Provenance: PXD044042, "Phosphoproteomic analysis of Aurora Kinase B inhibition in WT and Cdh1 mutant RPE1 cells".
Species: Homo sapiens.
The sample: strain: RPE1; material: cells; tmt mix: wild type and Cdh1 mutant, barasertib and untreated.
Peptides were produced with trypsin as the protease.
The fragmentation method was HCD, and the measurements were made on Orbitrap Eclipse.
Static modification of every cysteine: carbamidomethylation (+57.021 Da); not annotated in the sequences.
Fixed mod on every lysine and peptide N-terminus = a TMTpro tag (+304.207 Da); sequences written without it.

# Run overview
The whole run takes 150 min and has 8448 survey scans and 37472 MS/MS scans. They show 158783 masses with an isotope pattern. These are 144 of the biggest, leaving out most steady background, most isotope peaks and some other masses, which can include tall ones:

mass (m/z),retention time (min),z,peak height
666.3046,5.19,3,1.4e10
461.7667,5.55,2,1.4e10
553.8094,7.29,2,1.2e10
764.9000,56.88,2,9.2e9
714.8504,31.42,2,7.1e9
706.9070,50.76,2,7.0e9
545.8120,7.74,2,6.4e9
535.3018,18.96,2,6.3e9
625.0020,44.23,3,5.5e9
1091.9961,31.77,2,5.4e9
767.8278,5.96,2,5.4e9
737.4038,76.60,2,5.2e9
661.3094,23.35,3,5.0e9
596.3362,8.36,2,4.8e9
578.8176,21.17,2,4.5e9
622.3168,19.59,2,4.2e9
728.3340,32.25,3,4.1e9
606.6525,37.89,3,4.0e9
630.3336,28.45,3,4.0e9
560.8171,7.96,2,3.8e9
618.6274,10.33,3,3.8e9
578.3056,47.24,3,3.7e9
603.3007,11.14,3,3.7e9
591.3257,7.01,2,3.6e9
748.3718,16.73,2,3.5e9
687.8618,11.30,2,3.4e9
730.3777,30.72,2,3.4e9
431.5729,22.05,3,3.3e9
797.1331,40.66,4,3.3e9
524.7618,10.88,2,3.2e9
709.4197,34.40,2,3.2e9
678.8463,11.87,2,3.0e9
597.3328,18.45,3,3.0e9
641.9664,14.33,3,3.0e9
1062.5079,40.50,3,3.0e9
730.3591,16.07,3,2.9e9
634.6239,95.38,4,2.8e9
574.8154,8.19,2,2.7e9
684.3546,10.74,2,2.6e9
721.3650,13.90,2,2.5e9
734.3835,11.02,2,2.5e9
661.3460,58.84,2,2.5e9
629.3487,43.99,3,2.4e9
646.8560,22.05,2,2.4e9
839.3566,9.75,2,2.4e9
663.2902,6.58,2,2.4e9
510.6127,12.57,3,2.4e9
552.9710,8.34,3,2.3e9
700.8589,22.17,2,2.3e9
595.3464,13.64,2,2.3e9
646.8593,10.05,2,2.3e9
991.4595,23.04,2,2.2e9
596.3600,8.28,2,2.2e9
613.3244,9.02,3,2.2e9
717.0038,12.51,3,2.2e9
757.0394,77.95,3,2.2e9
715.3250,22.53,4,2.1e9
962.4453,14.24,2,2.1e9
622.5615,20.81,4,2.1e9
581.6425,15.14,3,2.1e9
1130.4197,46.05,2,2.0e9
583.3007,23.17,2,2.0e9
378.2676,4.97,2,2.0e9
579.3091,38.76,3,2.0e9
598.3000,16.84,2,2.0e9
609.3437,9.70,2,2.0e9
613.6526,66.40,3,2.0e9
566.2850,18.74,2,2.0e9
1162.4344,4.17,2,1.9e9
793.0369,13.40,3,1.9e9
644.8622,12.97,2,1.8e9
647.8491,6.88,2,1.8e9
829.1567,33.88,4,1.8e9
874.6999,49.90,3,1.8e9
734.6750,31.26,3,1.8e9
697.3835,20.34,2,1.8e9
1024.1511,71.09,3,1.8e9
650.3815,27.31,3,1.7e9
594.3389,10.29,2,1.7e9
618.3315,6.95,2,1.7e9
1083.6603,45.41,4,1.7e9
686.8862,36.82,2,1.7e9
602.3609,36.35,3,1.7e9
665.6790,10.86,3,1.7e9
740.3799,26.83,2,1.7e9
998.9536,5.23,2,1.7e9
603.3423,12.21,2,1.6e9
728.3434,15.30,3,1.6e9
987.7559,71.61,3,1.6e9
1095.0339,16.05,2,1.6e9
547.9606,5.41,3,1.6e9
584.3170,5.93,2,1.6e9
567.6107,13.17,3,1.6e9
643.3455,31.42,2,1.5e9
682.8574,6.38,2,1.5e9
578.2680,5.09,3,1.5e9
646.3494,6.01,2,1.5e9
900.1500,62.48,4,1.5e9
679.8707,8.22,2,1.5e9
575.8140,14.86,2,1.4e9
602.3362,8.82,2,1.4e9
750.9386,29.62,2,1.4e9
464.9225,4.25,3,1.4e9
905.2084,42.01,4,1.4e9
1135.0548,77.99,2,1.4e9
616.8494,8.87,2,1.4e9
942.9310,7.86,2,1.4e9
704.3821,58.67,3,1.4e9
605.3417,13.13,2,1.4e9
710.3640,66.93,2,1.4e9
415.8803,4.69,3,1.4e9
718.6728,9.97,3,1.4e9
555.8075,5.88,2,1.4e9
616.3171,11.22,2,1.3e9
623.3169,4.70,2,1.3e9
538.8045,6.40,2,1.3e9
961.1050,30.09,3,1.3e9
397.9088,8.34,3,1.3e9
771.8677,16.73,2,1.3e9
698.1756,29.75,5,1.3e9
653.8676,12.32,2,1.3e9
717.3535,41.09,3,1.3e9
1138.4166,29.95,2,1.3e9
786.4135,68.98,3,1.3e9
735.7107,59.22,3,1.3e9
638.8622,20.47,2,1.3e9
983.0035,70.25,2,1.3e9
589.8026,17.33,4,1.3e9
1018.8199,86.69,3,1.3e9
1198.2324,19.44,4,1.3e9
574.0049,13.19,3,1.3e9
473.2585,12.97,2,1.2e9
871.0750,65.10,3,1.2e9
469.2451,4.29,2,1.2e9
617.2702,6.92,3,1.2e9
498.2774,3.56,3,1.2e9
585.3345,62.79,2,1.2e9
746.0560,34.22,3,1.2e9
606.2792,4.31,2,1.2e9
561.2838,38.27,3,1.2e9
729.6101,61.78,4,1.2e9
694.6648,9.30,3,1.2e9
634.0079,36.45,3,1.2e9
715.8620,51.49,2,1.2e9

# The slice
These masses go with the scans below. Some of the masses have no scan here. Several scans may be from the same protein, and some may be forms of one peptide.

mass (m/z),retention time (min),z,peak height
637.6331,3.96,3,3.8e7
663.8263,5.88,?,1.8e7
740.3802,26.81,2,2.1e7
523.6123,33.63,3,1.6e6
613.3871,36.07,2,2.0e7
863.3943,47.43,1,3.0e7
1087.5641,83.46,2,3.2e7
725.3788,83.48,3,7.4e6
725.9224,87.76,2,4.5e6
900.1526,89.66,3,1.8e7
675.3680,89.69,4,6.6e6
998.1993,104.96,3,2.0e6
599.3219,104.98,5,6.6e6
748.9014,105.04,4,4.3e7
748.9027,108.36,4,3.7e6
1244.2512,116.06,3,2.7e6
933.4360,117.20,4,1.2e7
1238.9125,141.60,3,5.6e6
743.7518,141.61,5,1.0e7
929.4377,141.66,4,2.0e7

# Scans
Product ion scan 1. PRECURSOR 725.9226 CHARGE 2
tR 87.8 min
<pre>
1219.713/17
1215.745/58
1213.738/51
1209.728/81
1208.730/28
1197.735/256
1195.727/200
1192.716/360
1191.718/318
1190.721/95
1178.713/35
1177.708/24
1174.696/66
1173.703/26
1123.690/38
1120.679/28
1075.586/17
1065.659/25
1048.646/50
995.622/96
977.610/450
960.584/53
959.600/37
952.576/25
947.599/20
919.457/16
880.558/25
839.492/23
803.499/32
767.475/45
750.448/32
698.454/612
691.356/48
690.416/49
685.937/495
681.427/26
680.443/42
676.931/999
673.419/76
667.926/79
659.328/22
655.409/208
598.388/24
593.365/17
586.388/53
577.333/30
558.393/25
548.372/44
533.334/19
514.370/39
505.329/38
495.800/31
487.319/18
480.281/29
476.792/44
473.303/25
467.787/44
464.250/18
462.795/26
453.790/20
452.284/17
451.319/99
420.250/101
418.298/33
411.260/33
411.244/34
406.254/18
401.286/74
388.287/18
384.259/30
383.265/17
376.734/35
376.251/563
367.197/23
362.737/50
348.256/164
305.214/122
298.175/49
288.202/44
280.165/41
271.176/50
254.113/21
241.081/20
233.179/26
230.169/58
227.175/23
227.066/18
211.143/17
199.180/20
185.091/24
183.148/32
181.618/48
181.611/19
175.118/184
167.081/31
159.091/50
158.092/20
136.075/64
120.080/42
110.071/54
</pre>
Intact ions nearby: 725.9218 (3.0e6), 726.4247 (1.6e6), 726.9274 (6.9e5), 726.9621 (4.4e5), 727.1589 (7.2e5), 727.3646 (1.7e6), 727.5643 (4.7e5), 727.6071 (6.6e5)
Interpreted peaks: 676.931 precursor-H3PO4(2+), 698.454 y6, 376.251 b1, 977.610 y9-H3PO4, 655.409 b4-H3PO4, 175.118 y1, 348.256 a1, 305.214 cleaved tag, 401.286 y3, 586.388 b3, 271.176 y2-NH3, 298.175 internal-PSL, 767.475 y7-H3PO4, 288.202 y2, 680.443 y6-H2O, 280.165 internal-PSL-H2O, 514.370 y4, 411.260 internal-PSLL, 183.148 internal-PL-CO, 167.081 internal-PS-H2O, 384.259 y3-NH3, 681.427 y6-NH3, 1065.659 b8-H3PO4, 952.576 b7-H3PO4, 473.303 b2, 880.558 y8-H3PO4, 558.393 a3, 185.091 internal-PS, 839.492 b6-H3PO4, 227.175 internal-LL, 158.092 y1-NH3, 199.180 internal-LL-CO, 1075.586 y9, 211.143 internal-PL, 919.457 b6-H2O
Top hit: APLS(+79.97)PSLLIR
Est. probability: 99%
From: Protein phosphatase 1 regulatory subunit 15A (PPP1R15A, O75807)

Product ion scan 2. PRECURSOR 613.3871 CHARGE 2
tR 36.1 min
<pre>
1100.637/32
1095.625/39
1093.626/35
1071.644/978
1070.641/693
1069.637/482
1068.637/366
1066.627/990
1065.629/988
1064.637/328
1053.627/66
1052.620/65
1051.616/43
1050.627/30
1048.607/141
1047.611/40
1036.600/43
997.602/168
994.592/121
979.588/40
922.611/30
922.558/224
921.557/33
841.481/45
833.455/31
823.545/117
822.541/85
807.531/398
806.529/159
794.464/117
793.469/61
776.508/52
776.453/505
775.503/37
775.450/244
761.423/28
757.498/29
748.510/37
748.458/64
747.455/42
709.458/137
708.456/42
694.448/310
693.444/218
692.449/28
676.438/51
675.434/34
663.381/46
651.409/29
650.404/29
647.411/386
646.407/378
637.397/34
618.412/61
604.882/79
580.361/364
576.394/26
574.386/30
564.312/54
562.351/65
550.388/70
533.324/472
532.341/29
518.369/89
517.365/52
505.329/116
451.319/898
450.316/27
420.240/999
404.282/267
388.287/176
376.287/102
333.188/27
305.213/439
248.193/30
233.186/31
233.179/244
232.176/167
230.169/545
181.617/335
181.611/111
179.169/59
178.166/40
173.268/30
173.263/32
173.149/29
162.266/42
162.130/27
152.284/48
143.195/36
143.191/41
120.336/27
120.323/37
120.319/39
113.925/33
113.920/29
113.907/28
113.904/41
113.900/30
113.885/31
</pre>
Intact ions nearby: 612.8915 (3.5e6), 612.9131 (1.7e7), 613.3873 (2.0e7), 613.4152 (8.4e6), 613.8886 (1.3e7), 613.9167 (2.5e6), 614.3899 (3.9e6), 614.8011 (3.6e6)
Interpreted peaks: nothing assigned
Top hit: not identified

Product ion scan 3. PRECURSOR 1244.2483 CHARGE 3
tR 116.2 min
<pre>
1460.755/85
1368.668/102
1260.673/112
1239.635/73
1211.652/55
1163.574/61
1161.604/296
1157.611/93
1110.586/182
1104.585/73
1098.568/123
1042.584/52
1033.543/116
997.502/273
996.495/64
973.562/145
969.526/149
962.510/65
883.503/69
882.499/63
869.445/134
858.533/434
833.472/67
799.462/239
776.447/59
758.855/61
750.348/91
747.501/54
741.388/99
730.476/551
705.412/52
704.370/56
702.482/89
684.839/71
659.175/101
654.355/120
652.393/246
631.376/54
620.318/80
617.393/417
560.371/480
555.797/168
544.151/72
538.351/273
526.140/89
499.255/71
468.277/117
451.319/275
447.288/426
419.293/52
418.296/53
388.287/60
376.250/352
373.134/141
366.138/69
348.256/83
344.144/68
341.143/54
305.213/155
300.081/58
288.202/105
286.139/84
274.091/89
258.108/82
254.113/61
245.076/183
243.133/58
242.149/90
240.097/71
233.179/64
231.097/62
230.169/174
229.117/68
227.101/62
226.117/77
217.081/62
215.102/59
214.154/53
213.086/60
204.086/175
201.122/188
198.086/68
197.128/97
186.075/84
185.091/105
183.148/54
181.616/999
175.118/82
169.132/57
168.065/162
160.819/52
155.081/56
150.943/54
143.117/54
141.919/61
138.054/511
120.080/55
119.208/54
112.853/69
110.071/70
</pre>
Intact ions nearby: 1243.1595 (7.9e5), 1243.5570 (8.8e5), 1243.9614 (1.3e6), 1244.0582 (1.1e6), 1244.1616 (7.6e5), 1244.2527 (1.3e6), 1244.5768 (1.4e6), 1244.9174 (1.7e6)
Interpreted peaks: 730.476 b5, 560.371 b3, 858.533 b6, 447.288 b2, 617.393 b4, 376.250 b1, 451.319 y1, 538.351 y2, 652.393 y3, 799.462 y4, 305.213 cleaved tag, 969.526 y6-CH4SO, 973.562 b7, 373.134 internal-DEQ, 1098.568 y7-CH4SO, 1157.611 b9-H3PO4, 242.149 internal-ALG, 702.482 a5, 286.139 internal-AVD, 348.256 a1, 258.108 internal-DAA, 883.503 y5-CH4SO iso1, 344.144 internal-DID, 882.499 y5-CH4SO, 120.080 imm F, 1211.652 y8-CH4SO, 419.293 a2, 1042.584 b8-H3PO4
Top hit: AALGLQDS(+79.97)DDEDAAVDIDEQIESM(+15.99)FNSK
Est. probability: 95%
From: Probable ATP-dependent RNA helicase DDX46 (DDX46, Q7L014)

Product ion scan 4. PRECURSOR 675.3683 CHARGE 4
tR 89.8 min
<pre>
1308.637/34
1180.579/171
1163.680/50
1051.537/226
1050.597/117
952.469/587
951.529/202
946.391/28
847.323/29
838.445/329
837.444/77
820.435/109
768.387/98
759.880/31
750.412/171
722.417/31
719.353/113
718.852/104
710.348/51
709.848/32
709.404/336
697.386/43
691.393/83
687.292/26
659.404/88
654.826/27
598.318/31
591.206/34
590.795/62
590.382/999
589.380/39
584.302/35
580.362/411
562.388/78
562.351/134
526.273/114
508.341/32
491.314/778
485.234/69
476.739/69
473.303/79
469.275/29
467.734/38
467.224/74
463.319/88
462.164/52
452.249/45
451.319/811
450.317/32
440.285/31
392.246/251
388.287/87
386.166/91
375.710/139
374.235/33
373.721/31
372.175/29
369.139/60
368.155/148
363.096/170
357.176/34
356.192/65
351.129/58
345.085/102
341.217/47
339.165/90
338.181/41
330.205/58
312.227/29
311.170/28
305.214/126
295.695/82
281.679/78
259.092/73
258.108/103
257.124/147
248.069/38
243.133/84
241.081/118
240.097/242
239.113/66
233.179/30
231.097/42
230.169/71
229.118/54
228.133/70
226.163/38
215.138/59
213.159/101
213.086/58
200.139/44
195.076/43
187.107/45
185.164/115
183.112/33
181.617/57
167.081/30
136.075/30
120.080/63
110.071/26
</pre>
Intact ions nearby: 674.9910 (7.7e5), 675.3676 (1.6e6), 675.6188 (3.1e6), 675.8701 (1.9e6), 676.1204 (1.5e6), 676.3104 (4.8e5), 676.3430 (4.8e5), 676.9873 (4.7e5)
Interpreted peaks: 590.382 b3, 451.319 y1, 491.314 b2, 952.469 b6, 580.362 y2, 709.404 y3, 838.445 y4, 392.246 b1, 240.097 internal-EQ-H2O, 1051.537 b7, 951.529 y5, 1180.579 b8, 750.412 b4, 363.096 internal-CSD, 368.155 internal-EQQ-H2O, 257.124 internal-QQ, 562.351 y2-H2O, 305.214 cleaved tag, 241.081 internal-EE-H2O, 1050.597 y6, 185.164 internal-VI-CO, 820.435 y4-H2O, 258.108 internal-EQ, 345.085 internal-CSD-H2O, 213.159 internal-VI, 386.166 internal-EQQ, 339.165 internal-VEQ-H2O, 463.319 a2, 243.133 internal-IE, 691.393 y3-H2O, 473.303 b2-H2O, 281.679 y2-H2O(2+), 562.388 a3, 837.444 b5, 259.092 internal-EE, 228.133 internal-QV, 485.234 internal-VEQQ, 356.192 internal-QQV, 215.138 internal-IE-CO, 229.118 internal-VE, 462.164 internal-VCSD, 1163.680 y7, 341.217 internal-QVI, 200.139 internal-QV-CO, 231.097 internal-EE-CO, 248.069 internal-CS, 226.163 y1(2+), 357.176 internal-VEQ, 1308.637 b9, 722.417 a4, 440.285 internal-QVIV, 312.227 internal-VIV, 372.175 internal-IEE, 469.275 internal-QQVI
Top hit: SVVCSDVEQQVIVIEEEK
Est. probability: 99%
From: Probable ATP-dependent RNA helicase DDX46 (DDX46, Q7L014)

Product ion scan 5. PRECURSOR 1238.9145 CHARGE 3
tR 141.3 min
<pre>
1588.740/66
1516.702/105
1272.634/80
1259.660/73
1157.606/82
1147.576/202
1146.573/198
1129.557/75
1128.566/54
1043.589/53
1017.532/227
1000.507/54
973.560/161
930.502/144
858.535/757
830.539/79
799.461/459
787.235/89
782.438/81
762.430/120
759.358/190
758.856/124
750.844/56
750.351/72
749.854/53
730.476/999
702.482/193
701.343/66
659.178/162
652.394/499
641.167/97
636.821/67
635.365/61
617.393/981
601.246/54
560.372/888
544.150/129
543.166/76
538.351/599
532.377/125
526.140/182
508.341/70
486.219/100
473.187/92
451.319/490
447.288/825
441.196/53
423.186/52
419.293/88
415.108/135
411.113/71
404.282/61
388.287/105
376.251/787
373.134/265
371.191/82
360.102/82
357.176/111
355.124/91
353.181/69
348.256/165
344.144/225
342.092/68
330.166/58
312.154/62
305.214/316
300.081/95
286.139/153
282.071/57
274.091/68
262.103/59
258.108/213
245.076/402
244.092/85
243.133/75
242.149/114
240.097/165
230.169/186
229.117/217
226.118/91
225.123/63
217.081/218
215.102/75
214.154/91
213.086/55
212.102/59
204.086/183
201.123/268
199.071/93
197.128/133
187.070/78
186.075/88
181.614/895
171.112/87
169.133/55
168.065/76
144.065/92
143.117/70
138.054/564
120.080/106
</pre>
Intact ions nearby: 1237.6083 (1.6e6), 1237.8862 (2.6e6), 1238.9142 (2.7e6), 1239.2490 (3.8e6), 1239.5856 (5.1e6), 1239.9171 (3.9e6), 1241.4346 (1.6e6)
Relative to scan 3, the neutral mass is about 16.00 Da lighter. Shared peaks include scan 3's b4, b5, b6, b7, y1, y2, y3 and y4.
Interpreted peaks: 730.476 b5, 617.393 b4, 560.372 b3, 447.288 b2, 376.251 b1, 858.535 b6, 538.351 y2, 652.394 y3, 451.319 y1, 799.461 y4, 245.076 internal-DE, 305.214 cleaved tag, 201.123 internal-DI-CO, 373.134 internal-DEQ, 1017.532 y6, 344.144 internal-DID, 217.081 internal-ES, 229.117 internal-DI, 258.108 internal-EQ, 1147.576 y7 iso1, 1146.573 y7, 702.482 a5, 348.256 a1, 240.097 internal-EQ-H2O, 973.560 b7, 286.139 internal-AVD, 930.502 y5, 532.377 a3, 242.149 internal-LQ, 357.176 internal-LQD, 120.080 imm F, 1516.702 b12-H3PO4, 486.219 internal-IDEQ, 199.071 internal-ES-H2O, 473.187 internal-DIDE, 355.124 internal-DEQ-H2O, 214.154 internal-LQ-CO, 419.293 a2, 171.112 internal-LG, 244.092 internal-QD, 371.191 internal-EQI, 1157.606 b9-H3PO4, 360.102 internal-DDE, 782.438 y4-NH3, 1272.634 b10-H3PO4, 830.539 a6, 187.070 internal-DA, 215.102 internal-VD, 1129.557 y7-NH3, 243.133 internal-IE, 1259.660 y8, 143.117 internal-LG-CO, 353.181 internal-EQI-H2O, 342.092 internal-DDE-H2O, 225.123 internal-IE-H2O, 312.154 internal-IES-H2O, 635.365 y3-NH3, 330.166 internal-IES, 1000.507 y6-NH3, 1128.566 y7-H2O
Top hit: AALGLQDS(+79.97)DDEDAAVDIDEQIESMFNSK
Est. probability: 99%
From: Probable ATP-dependent RNA helicase DDX46 (DDX46, Q7L014)

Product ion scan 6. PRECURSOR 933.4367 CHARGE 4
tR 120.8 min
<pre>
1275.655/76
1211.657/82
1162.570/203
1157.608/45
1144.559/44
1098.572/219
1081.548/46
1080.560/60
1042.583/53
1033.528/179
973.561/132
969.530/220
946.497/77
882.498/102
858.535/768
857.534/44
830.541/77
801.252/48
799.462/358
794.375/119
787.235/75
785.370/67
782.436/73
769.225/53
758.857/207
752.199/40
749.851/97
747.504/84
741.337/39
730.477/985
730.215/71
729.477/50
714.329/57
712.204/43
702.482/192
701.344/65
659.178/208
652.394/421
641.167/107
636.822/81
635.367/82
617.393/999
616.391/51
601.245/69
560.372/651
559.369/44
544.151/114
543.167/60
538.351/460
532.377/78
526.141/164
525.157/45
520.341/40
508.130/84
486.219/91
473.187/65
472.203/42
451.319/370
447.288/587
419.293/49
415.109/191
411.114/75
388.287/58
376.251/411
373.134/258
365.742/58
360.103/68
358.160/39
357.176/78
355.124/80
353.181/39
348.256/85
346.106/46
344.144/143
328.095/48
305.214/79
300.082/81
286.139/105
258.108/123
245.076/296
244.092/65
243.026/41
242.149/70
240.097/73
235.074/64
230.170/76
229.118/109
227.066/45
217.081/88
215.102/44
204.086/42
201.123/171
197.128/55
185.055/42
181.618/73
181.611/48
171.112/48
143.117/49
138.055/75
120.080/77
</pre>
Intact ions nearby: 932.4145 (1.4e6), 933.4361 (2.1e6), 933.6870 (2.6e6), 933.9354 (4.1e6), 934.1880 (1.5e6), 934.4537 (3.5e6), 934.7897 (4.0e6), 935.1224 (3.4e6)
Same neutral mass as scan 3, at another charge, but 5 min later. Recurring here: scan 3's b4, b5, b6, b7, y1, y2, y3 and y4.
Interpreted peaks: 617.393 b4, 730.477 b5, 858.535 b6, 560.372 b3, 447.288 b2, 538.351 y2, 652.394 y3, 376.251 b1, 451.319 y1, 799.462 y4, 245.076 internal-DE, 373.134 internal-DEQ, 969.530 y6-CH4SO, 1098.572 y7-CH4SO, 1162.570 y7, 702.482 a5, 1033.528 y6, 201.123 internal-DI-CO, 344.144 internal-DID, 973.561 b7, 258.108 internal-EQ, 229.118 internal-DI, 286.139 internal-AVD, 882.498 y5-CH4SO, 486.219 internal-IDEQ, 217.081 internal-ES, 348.256 a1, 635.367 y3-NH3, 1211.657 y8-CH4SO, 355.124 internal-DEQ-H2O, 305.214 cleaved tag, 532.377 a3, 357.176 internal-LQD, 830.541 a6, 120.080 imm F, 946.497 y5, 1275.655 y8, 240.097 internal-EQ-H2O, 782.436 y4-NH3, 242.149 internal-LQ, 360.103 internal-DDE, 473.187 internal-DIDE, 244.092 internal-QD, 235.074 internal-SM(+15.99), 1042.583 b8-H3PO4, 419.293 a2, 143.117 internal-LG-CO, 171.112 internal-LG, 1157.608 b9-H3PO4, 227.066 internal-DE-H2O, 215.102 internal-VD, 1144.559 y7-H2O, 520.341 y2-H2O, 358.160 internal-IDE
Top hit: AALGLQDS(+79.97)DDEDAAVDIDEQIESM(+15.99)FNSK
Est. probability: 99%
From: Probable ATP-dependent RNA helicase DDX46 (DDX46, Q7L014)

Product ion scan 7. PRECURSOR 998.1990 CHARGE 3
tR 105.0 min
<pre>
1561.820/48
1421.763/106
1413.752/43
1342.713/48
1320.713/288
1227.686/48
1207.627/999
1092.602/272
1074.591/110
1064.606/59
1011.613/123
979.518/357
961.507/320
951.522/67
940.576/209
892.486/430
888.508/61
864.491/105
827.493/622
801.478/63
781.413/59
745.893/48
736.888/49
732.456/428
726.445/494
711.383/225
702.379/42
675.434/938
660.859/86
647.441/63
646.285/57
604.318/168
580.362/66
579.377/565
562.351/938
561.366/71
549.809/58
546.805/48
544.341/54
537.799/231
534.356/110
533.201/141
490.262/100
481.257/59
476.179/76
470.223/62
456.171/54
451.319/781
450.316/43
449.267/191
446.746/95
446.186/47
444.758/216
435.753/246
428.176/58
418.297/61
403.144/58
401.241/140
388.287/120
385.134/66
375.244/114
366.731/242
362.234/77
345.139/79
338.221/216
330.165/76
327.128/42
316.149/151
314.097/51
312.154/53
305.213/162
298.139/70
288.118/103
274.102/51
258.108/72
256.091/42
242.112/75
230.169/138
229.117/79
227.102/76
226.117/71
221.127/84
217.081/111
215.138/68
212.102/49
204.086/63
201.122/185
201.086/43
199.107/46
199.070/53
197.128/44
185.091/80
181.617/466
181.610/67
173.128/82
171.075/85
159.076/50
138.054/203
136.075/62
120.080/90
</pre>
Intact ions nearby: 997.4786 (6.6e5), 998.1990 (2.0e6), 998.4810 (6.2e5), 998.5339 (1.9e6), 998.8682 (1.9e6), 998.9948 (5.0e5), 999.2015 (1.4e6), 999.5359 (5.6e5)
Interpreted peaks: 1207.627 b9, 562.351 b3, 675.434 b4, 451.319 y1, 827.493 y4, 579.377 y2, 726.445 y3, 892.486 b6, 732.456 b5, 979.518 b7, 961.507 b7-H2O, 1320.713 b10, 1092.602 b8, 940.576 y5, 449.267 b2, 201.122 internal-SL, 305.213 cleaved tag, 316.149 internal-SID, 1011.613 y6, 217.081 internal-SE, 1074.591 b8-H2O, 534.356 a3, 1421.763 b11, 864.491 a6, 288.118 internal-SEA, 490.262 internal-ITFQ, 120.080 imm F, 173.128 internal-SL-CO, 229.117 internal-ID, 345.139 internal-SAAD, 362.234 b1, 330.165 internal-DIT, 476.179 internal-CSID, 258.108 internal-AAD, 561.366 y2-H2O, 298.139 internal-SID-H2O, 215.138 internal-IT, 951.522 a7, 647.441 a4, 1064.606 a8, 403.144 internal-ADSE, 544.341 b3-H2O, 199.070 internal-SE-H2O, 312.154 internal-DIT-H2O, 274.102 internal-ADS, 159.076 internal-SA, 1227.686 y8, 1342.713 y9, 1561.820 b13-H2O, 197.128 internal-IT-H2O, 201.086 internal-EA, 1413.752 y10, 256.091 internal-ADS-H2O
Top hit: GSLLGCSIDITSAADSEAITFQK
Est. probability: 99%
From: Calpain-2 catalytic subunit (CAPN2, P17655)

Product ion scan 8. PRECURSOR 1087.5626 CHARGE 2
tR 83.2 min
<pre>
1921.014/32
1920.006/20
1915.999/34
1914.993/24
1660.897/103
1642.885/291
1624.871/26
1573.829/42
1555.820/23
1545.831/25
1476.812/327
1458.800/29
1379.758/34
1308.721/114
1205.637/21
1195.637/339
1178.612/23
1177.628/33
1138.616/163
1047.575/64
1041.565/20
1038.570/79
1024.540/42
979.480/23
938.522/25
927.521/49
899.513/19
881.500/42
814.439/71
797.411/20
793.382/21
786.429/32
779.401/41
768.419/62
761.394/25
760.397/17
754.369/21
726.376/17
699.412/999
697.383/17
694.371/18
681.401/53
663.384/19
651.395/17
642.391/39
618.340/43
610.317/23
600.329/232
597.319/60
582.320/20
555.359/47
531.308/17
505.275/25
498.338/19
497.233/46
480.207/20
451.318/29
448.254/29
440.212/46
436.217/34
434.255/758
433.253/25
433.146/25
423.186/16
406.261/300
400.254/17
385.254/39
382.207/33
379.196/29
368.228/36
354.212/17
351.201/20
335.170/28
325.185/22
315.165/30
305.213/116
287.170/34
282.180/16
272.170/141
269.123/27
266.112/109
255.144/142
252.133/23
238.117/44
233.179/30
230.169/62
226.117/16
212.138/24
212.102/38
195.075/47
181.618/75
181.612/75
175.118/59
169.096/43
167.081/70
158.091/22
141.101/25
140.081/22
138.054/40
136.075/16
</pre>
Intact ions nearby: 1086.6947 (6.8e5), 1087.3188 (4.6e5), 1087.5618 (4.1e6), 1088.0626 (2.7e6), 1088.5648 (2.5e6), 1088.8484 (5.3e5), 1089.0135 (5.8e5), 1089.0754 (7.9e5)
Interpreted peaks: 699.412 y7, 434.255 b1, 1195.637 y12, 1476.812 y15, 406.261 a1, 1642.885 y17-H3PO4, 600.329 b3-H3PO4, 1138.616 y11, 255.144 y2-NH3, 272.170 y2, 305.213 cleaved tag, 1308.721 y13, 1038.570 precursor-H3PO4(2+), 814.439 y8, 768.419 b5-H3PO4, 175.118 y1, 681.401 y7-H2O, 927.521 y9, 555.359 y5, 440.212 internal-PNLD, 497.233 internal-PNLDG, 169.096 internal-PA, 1024.540 y10-NH3, 881.500 b6-H3PO4, 642.391 y6, 385.254 y3, 212.102 internal-PN, 368.228 y3-NH3, 1379.758 y14, 1177.628 y12-H2O, 382.207 internal-LGPN, 315.165 internal-GSGL, 1458.800 y15-H2O, 269.123 internal-GPN, 1545.831 y16-H3PO4, 433.146 internal-PS(+79.97)PA, 938.522 b7-H3PO4, 141.101 internal-PA-CO, 1178.612 y12-NH3, 979.480 b6, 325.185 internal-PNL, 158.091 y1-NH3, 1041.565 y10, 797.411 y8-NH3, 498.338 y4, 697.383 b4-H3PO4, 531.308 b2, 282.180 internal-PAL
Top hit: EPS(+79.97)PALGPNLDGSGLLPR
Est. probability: 99%
From: E3 ubiquitin-protein ligase TRIM56 (TRIM56, Q9BRZ2)

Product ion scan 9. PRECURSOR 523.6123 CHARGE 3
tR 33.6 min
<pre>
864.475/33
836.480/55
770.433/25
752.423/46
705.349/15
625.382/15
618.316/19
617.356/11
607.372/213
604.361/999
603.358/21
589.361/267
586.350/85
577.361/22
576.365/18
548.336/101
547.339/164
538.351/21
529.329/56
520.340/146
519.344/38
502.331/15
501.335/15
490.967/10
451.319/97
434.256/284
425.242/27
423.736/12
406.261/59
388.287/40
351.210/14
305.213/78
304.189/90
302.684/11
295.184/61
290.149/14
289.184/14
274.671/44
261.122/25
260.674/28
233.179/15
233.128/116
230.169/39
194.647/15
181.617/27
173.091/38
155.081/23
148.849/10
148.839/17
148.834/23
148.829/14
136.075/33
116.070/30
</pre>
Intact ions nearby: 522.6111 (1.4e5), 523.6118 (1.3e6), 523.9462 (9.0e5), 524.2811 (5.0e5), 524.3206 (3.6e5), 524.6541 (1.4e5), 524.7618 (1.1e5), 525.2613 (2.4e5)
Interpreted peaks: 604.361 b3, 434.256 b1, 607.372 y3-H3PO4, 547.339 b2, 520.340 y2-H3PO4, 233.128 internal-PY-CO, 451.319 y1, 304.189 y3-H3PO4(2+), 586.350 b3-H2O, 305.213 cleaved tag, 406.261 a1, 529.329 b2-H2O, 836.480 a5, 519.344 a2, 136.075 imm Y, 864.475 b5, 260.674 y2-H3PO4(2+), 770.433 y4-H3PO4, 261.122 internal-PY, 155.081 internal-GP, 618.316 y2, 576.365 a3, 705.349 y3
Top hit: ELGPYSS(+79.97)K
Est. probability: 98%
From: Calpain-2 catalytic subunit (CAPN2, P17655)

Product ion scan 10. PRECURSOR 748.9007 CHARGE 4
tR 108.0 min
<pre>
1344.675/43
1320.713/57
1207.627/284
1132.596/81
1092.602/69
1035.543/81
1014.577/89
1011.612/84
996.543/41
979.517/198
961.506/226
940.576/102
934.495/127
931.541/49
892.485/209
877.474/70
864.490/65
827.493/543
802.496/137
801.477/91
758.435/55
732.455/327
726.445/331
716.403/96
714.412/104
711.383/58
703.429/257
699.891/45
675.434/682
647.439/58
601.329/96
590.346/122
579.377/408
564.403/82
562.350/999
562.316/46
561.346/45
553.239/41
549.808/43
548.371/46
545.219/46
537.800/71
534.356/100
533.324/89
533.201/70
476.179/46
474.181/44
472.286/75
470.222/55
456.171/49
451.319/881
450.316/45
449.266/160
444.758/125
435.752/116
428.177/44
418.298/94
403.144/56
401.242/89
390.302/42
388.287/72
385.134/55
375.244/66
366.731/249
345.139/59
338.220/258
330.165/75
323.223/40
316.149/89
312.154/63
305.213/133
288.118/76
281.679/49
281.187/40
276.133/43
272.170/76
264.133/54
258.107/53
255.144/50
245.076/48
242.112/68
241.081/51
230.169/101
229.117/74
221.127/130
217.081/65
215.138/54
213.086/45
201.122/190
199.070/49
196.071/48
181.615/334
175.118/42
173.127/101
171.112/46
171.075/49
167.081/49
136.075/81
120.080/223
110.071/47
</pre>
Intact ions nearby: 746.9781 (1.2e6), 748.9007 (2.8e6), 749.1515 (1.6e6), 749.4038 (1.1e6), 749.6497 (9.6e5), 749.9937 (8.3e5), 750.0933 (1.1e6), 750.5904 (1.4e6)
The same neutral mass as scan 7, in a different charge state, but 3 min later. Shared peaks include that scan's b9, b10, y1, y2, y3, y4, y5 and y6.
Interpreted peaks: 562.350 b3, 451.319 y1, 675.434 b4, 827.493 y4, 579.377 y2, 726.445 y3, 732.455 b5, 1207.627 b9, 961.506 b7-H2O, 120.080 imm F, 892.485 b6, 979.517 b7, 201.122 internal-SL, 449.266 b2, 305.213 cleaved tag, 940.576 y5, 173.127 internal-SL-CO, 534.356 a3, 316.149 internal-SID, 1011.612 y6, 288.118 internal-SEA, 330.165 internal-DIT, 229.117 internal-ID, 1092.602 b8, 864.490 a6, 217.081 internal-SE, 312.154 internal-DIT-H2O, 345.139 internal-SAAD, 647.439 a4, 1320.713 b10, 403.144 internal-ADSE, 215.138 internal-IT, 258.107 internal-AAD, 281.679 y2-NH3(2+), 199.070 internal-SE-H2O, 171.112 internal-LG, 476.179 internal-CSID, 562.316 y7-NH3(2+), 276.133 internal-FQ
Top hit: GSLLGCSIDITSAADSEAITFQK
Est. probability: 99%
From: Calpain-2 catalytic subunit (CAPN2, P17655)

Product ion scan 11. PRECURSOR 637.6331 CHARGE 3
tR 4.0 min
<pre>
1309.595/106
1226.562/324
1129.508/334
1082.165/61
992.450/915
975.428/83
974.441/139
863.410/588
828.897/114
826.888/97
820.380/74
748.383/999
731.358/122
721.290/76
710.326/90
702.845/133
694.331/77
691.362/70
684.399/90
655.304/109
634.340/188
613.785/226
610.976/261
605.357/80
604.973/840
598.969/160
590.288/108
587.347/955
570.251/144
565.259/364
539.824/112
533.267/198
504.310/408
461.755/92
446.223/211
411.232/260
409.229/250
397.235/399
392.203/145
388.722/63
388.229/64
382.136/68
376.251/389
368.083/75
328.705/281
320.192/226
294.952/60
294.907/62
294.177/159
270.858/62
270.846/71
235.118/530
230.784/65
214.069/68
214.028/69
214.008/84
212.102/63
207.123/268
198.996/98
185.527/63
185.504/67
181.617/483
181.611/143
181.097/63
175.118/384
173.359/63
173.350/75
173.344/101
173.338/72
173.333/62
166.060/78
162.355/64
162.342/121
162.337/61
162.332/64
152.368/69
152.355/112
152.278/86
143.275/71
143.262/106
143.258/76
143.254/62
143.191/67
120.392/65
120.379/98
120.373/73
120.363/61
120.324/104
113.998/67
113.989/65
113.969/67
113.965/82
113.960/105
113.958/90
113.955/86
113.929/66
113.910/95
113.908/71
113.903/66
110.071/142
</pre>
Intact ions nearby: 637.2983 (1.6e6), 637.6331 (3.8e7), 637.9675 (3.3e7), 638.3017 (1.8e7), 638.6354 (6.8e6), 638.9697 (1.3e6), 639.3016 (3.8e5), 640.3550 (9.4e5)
Interpreted peaks: 748.383 y7, 587.347 b3-H3PO4, 992.450 y9, 604.973 precursor-H3PO4(3+), 863.410 y8, 235.118 internal-PH, 504.310 b2, 376.251 b1, 175.118 y1, 565.259 y10(2+), 1129.508 y10, 1226.562 y11, 207.123 internal-PH-CO, 411.232 b5-H3PO4(2+), 409.229 y3, 613.785 y11(2+), 533.267 b7-H3PO4(2+), 634.340 y5, 392.203 y3-NH3, 110.071 imm H, 974.441 y9-H2O, 702.845 b11-H3PO4(2+), 731.358 y7-NH3, 655.304 y12-H3PO4(2+), 590.288 b9-H3PO4(2+), 1309.595 y12-H3PO4, 684.399 b4-H3PO4, 975.428 y9-NH3, 691.362 y6, 382.136 internal-HED, 212.102 internal-GGP
Top hit: AQT(+79.97)PHEDGGPQPHR
Est. probability: 99%
From: E3 ubiquitin-protein ligase TRIM56 (TRIM56, Q9BRZ2)

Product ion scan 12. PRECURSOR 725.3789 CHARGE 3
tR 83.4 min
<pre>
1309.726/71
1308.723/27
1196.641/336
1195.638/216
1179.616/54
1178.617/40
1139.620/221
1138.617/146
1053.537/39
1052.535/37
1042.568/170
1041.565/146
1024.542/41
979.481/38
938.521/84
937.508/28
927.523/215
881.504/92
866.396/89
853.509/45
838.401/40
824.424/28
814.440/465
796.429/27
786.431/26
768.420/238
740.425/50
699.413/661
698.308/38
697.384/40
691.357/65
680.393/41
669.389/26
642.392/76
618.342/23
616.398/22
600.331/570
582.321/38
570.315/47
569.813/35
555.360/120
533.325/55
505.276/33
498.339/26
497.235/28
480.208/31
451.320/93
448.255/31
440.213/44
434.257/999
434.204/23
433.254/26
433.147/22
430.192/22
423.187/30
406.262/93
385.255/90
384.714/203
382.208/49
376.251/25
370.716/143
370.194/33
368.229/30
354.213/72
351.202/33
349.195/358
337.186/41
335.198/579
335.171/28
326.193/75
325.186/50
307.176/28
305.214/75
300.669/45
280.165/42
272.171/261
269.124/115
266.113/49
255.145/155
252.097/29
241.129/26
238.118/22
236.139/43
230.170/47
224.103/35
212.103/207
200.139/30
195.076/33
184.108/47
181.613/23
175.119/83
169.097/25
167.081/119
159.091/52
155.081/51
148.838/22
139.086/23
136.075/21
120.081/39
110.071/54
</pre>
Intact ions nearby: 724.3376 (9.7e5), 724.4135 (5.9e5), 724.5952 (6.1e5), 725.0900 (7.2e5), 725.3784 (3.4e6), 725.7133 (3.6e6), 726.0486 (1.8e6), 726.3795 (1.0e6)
Same neutral mass as scan 8, in a different charge state and at about the same time. Recurring here: that scan's y6, y7, y8, y9, y10, y11, y12 and y13.
Interpreted peaks: 434.257 b1, 699.413 y7, 600.331 b3-H3PO4, 814.440 y8, 272.171 y2, 768.420 b5-H3PO4, 1195.638 y12, 927.523 y9, 212.103 internal-PN, 1042.568 y10 iso1, 255.145 y2-NH3, 1041.565 y10, 1138.617 y11, 555.360 y5, 269.124 internal-GPN, 406.262 a1, 881.504 b6-H3PO4, 385.255 y3, 866.396 b5, 938.521 b7-H3PO4, 175.119 y1, 642.392 y6, 305.214 cleaved tag, 1179.616 y12-NH3 iso1, 155.081 internal-GP, 325.186 internal-PNL, 382.208 internal-LGPN, 570.315 y11(2+) iso1, 184.108 internal-PN-CO, 440.213 internal-PNLD, 1024.542 y10-NH3, 697.384 b4-H3PO4, 1178.617 y12-NH3, 838.401 a5, 979.481 b6, 698.308 b3, 569.813 y11(2+), 368.229 y3-NH3, 497.235 internal-PNLDG, 1308.723 y13, 796.429 y8-H2O, 498.339 y4, 169.097 internal-PA, 433.147 internal-PS(+79.97)PA
Top hit: EPS(+79.97)PALGPNLDGSGLLPR
Est. probability: 99%
From: E3 ubiquitin-protein ligase TRIM56 (TRIM56, Q9BRZ2)

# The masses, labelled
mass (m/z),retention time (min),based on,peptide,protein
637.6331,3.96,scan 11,AQT(+79.97)PHEDGGPQPHR,TRIM56
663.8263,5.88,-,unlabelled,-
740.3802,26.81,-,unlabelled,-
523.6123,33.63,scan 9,ELGPYSS(+79.97)K,CAPN2
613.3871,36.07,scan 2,unlabelled,-
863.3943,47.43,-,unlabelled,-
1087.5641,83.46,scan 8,EPS(+79.97)PALGPNLDGSGLLPR,TRIM56
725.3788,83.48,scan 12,EPS(+79.97)PALGPNLDGSGLLPR,TRIM56
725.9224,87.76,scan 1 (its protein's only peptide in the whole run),APLS(+79.97)PSLLIR,PPP1R15A (rests on one peptide)
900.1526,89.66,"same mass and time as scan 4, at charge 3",SVVCSDVEQQVIVIEEEK,DDX46
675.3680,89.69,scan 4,SVVCSDVEQQVIVIEEEK,DDX46
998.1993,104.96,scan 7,GSLLGCSIDITSAADSEAITFQK,CAPN2
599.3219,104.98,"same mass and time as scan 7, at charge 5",GSLLGCSIDITSAADSEAITFQK,CAPN2
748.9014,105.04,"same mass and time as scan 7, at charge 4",GSLLGCSIDITSAADSEAITFQK,CAPN2
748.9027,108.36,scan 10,GSLLGCSIDITSAADSEAITFQK,CAPN2
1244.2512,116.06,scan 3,AALGLQDS(+79.97)DDEDAAVDIDEQIESM(+15.99)FNSK,DDX46
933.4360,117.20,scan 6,AALGLQDS(+79.97)DDEDAAVDIDEQIESM(+15.99)FNSK,DDX46
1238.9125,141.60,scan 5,AALGLQDS(+79.97)DDEDAAVDIDEQIESMFNSK,DDX46
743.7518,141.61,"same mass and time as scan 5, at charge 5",AALGLQDS(+79.97)DDEDAAVDIDEQIESMFNSK,DDX46
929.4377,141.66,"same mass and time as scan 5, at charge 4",AALGLQDS(+79.97)DDEDAAVDIDEQIESMFNSK,DDX46

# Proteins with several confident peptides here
- Scans 3, 4, 5 and 6: 2 peptides of Probable ATP-dependent RNA helicase DDX46 (DDX46, Q7L014). These scans cover residues 587-604 and 797-824 of its 1031 residues.
- Scans 7, 9 and 10: 2 peptides of Calpain-2 catalytic subunit (CAPN2, P17655). These scans cover residues 62-69 and 235-257 of its 700 residues.
- Scans 8, 11 and 12: 2 peptides of E3 ubiquitin-protein ligase TRIM56 (TRIM56, Q9BRZ2). These scans cover residues 440-453 and 473-490 of its 755 residues.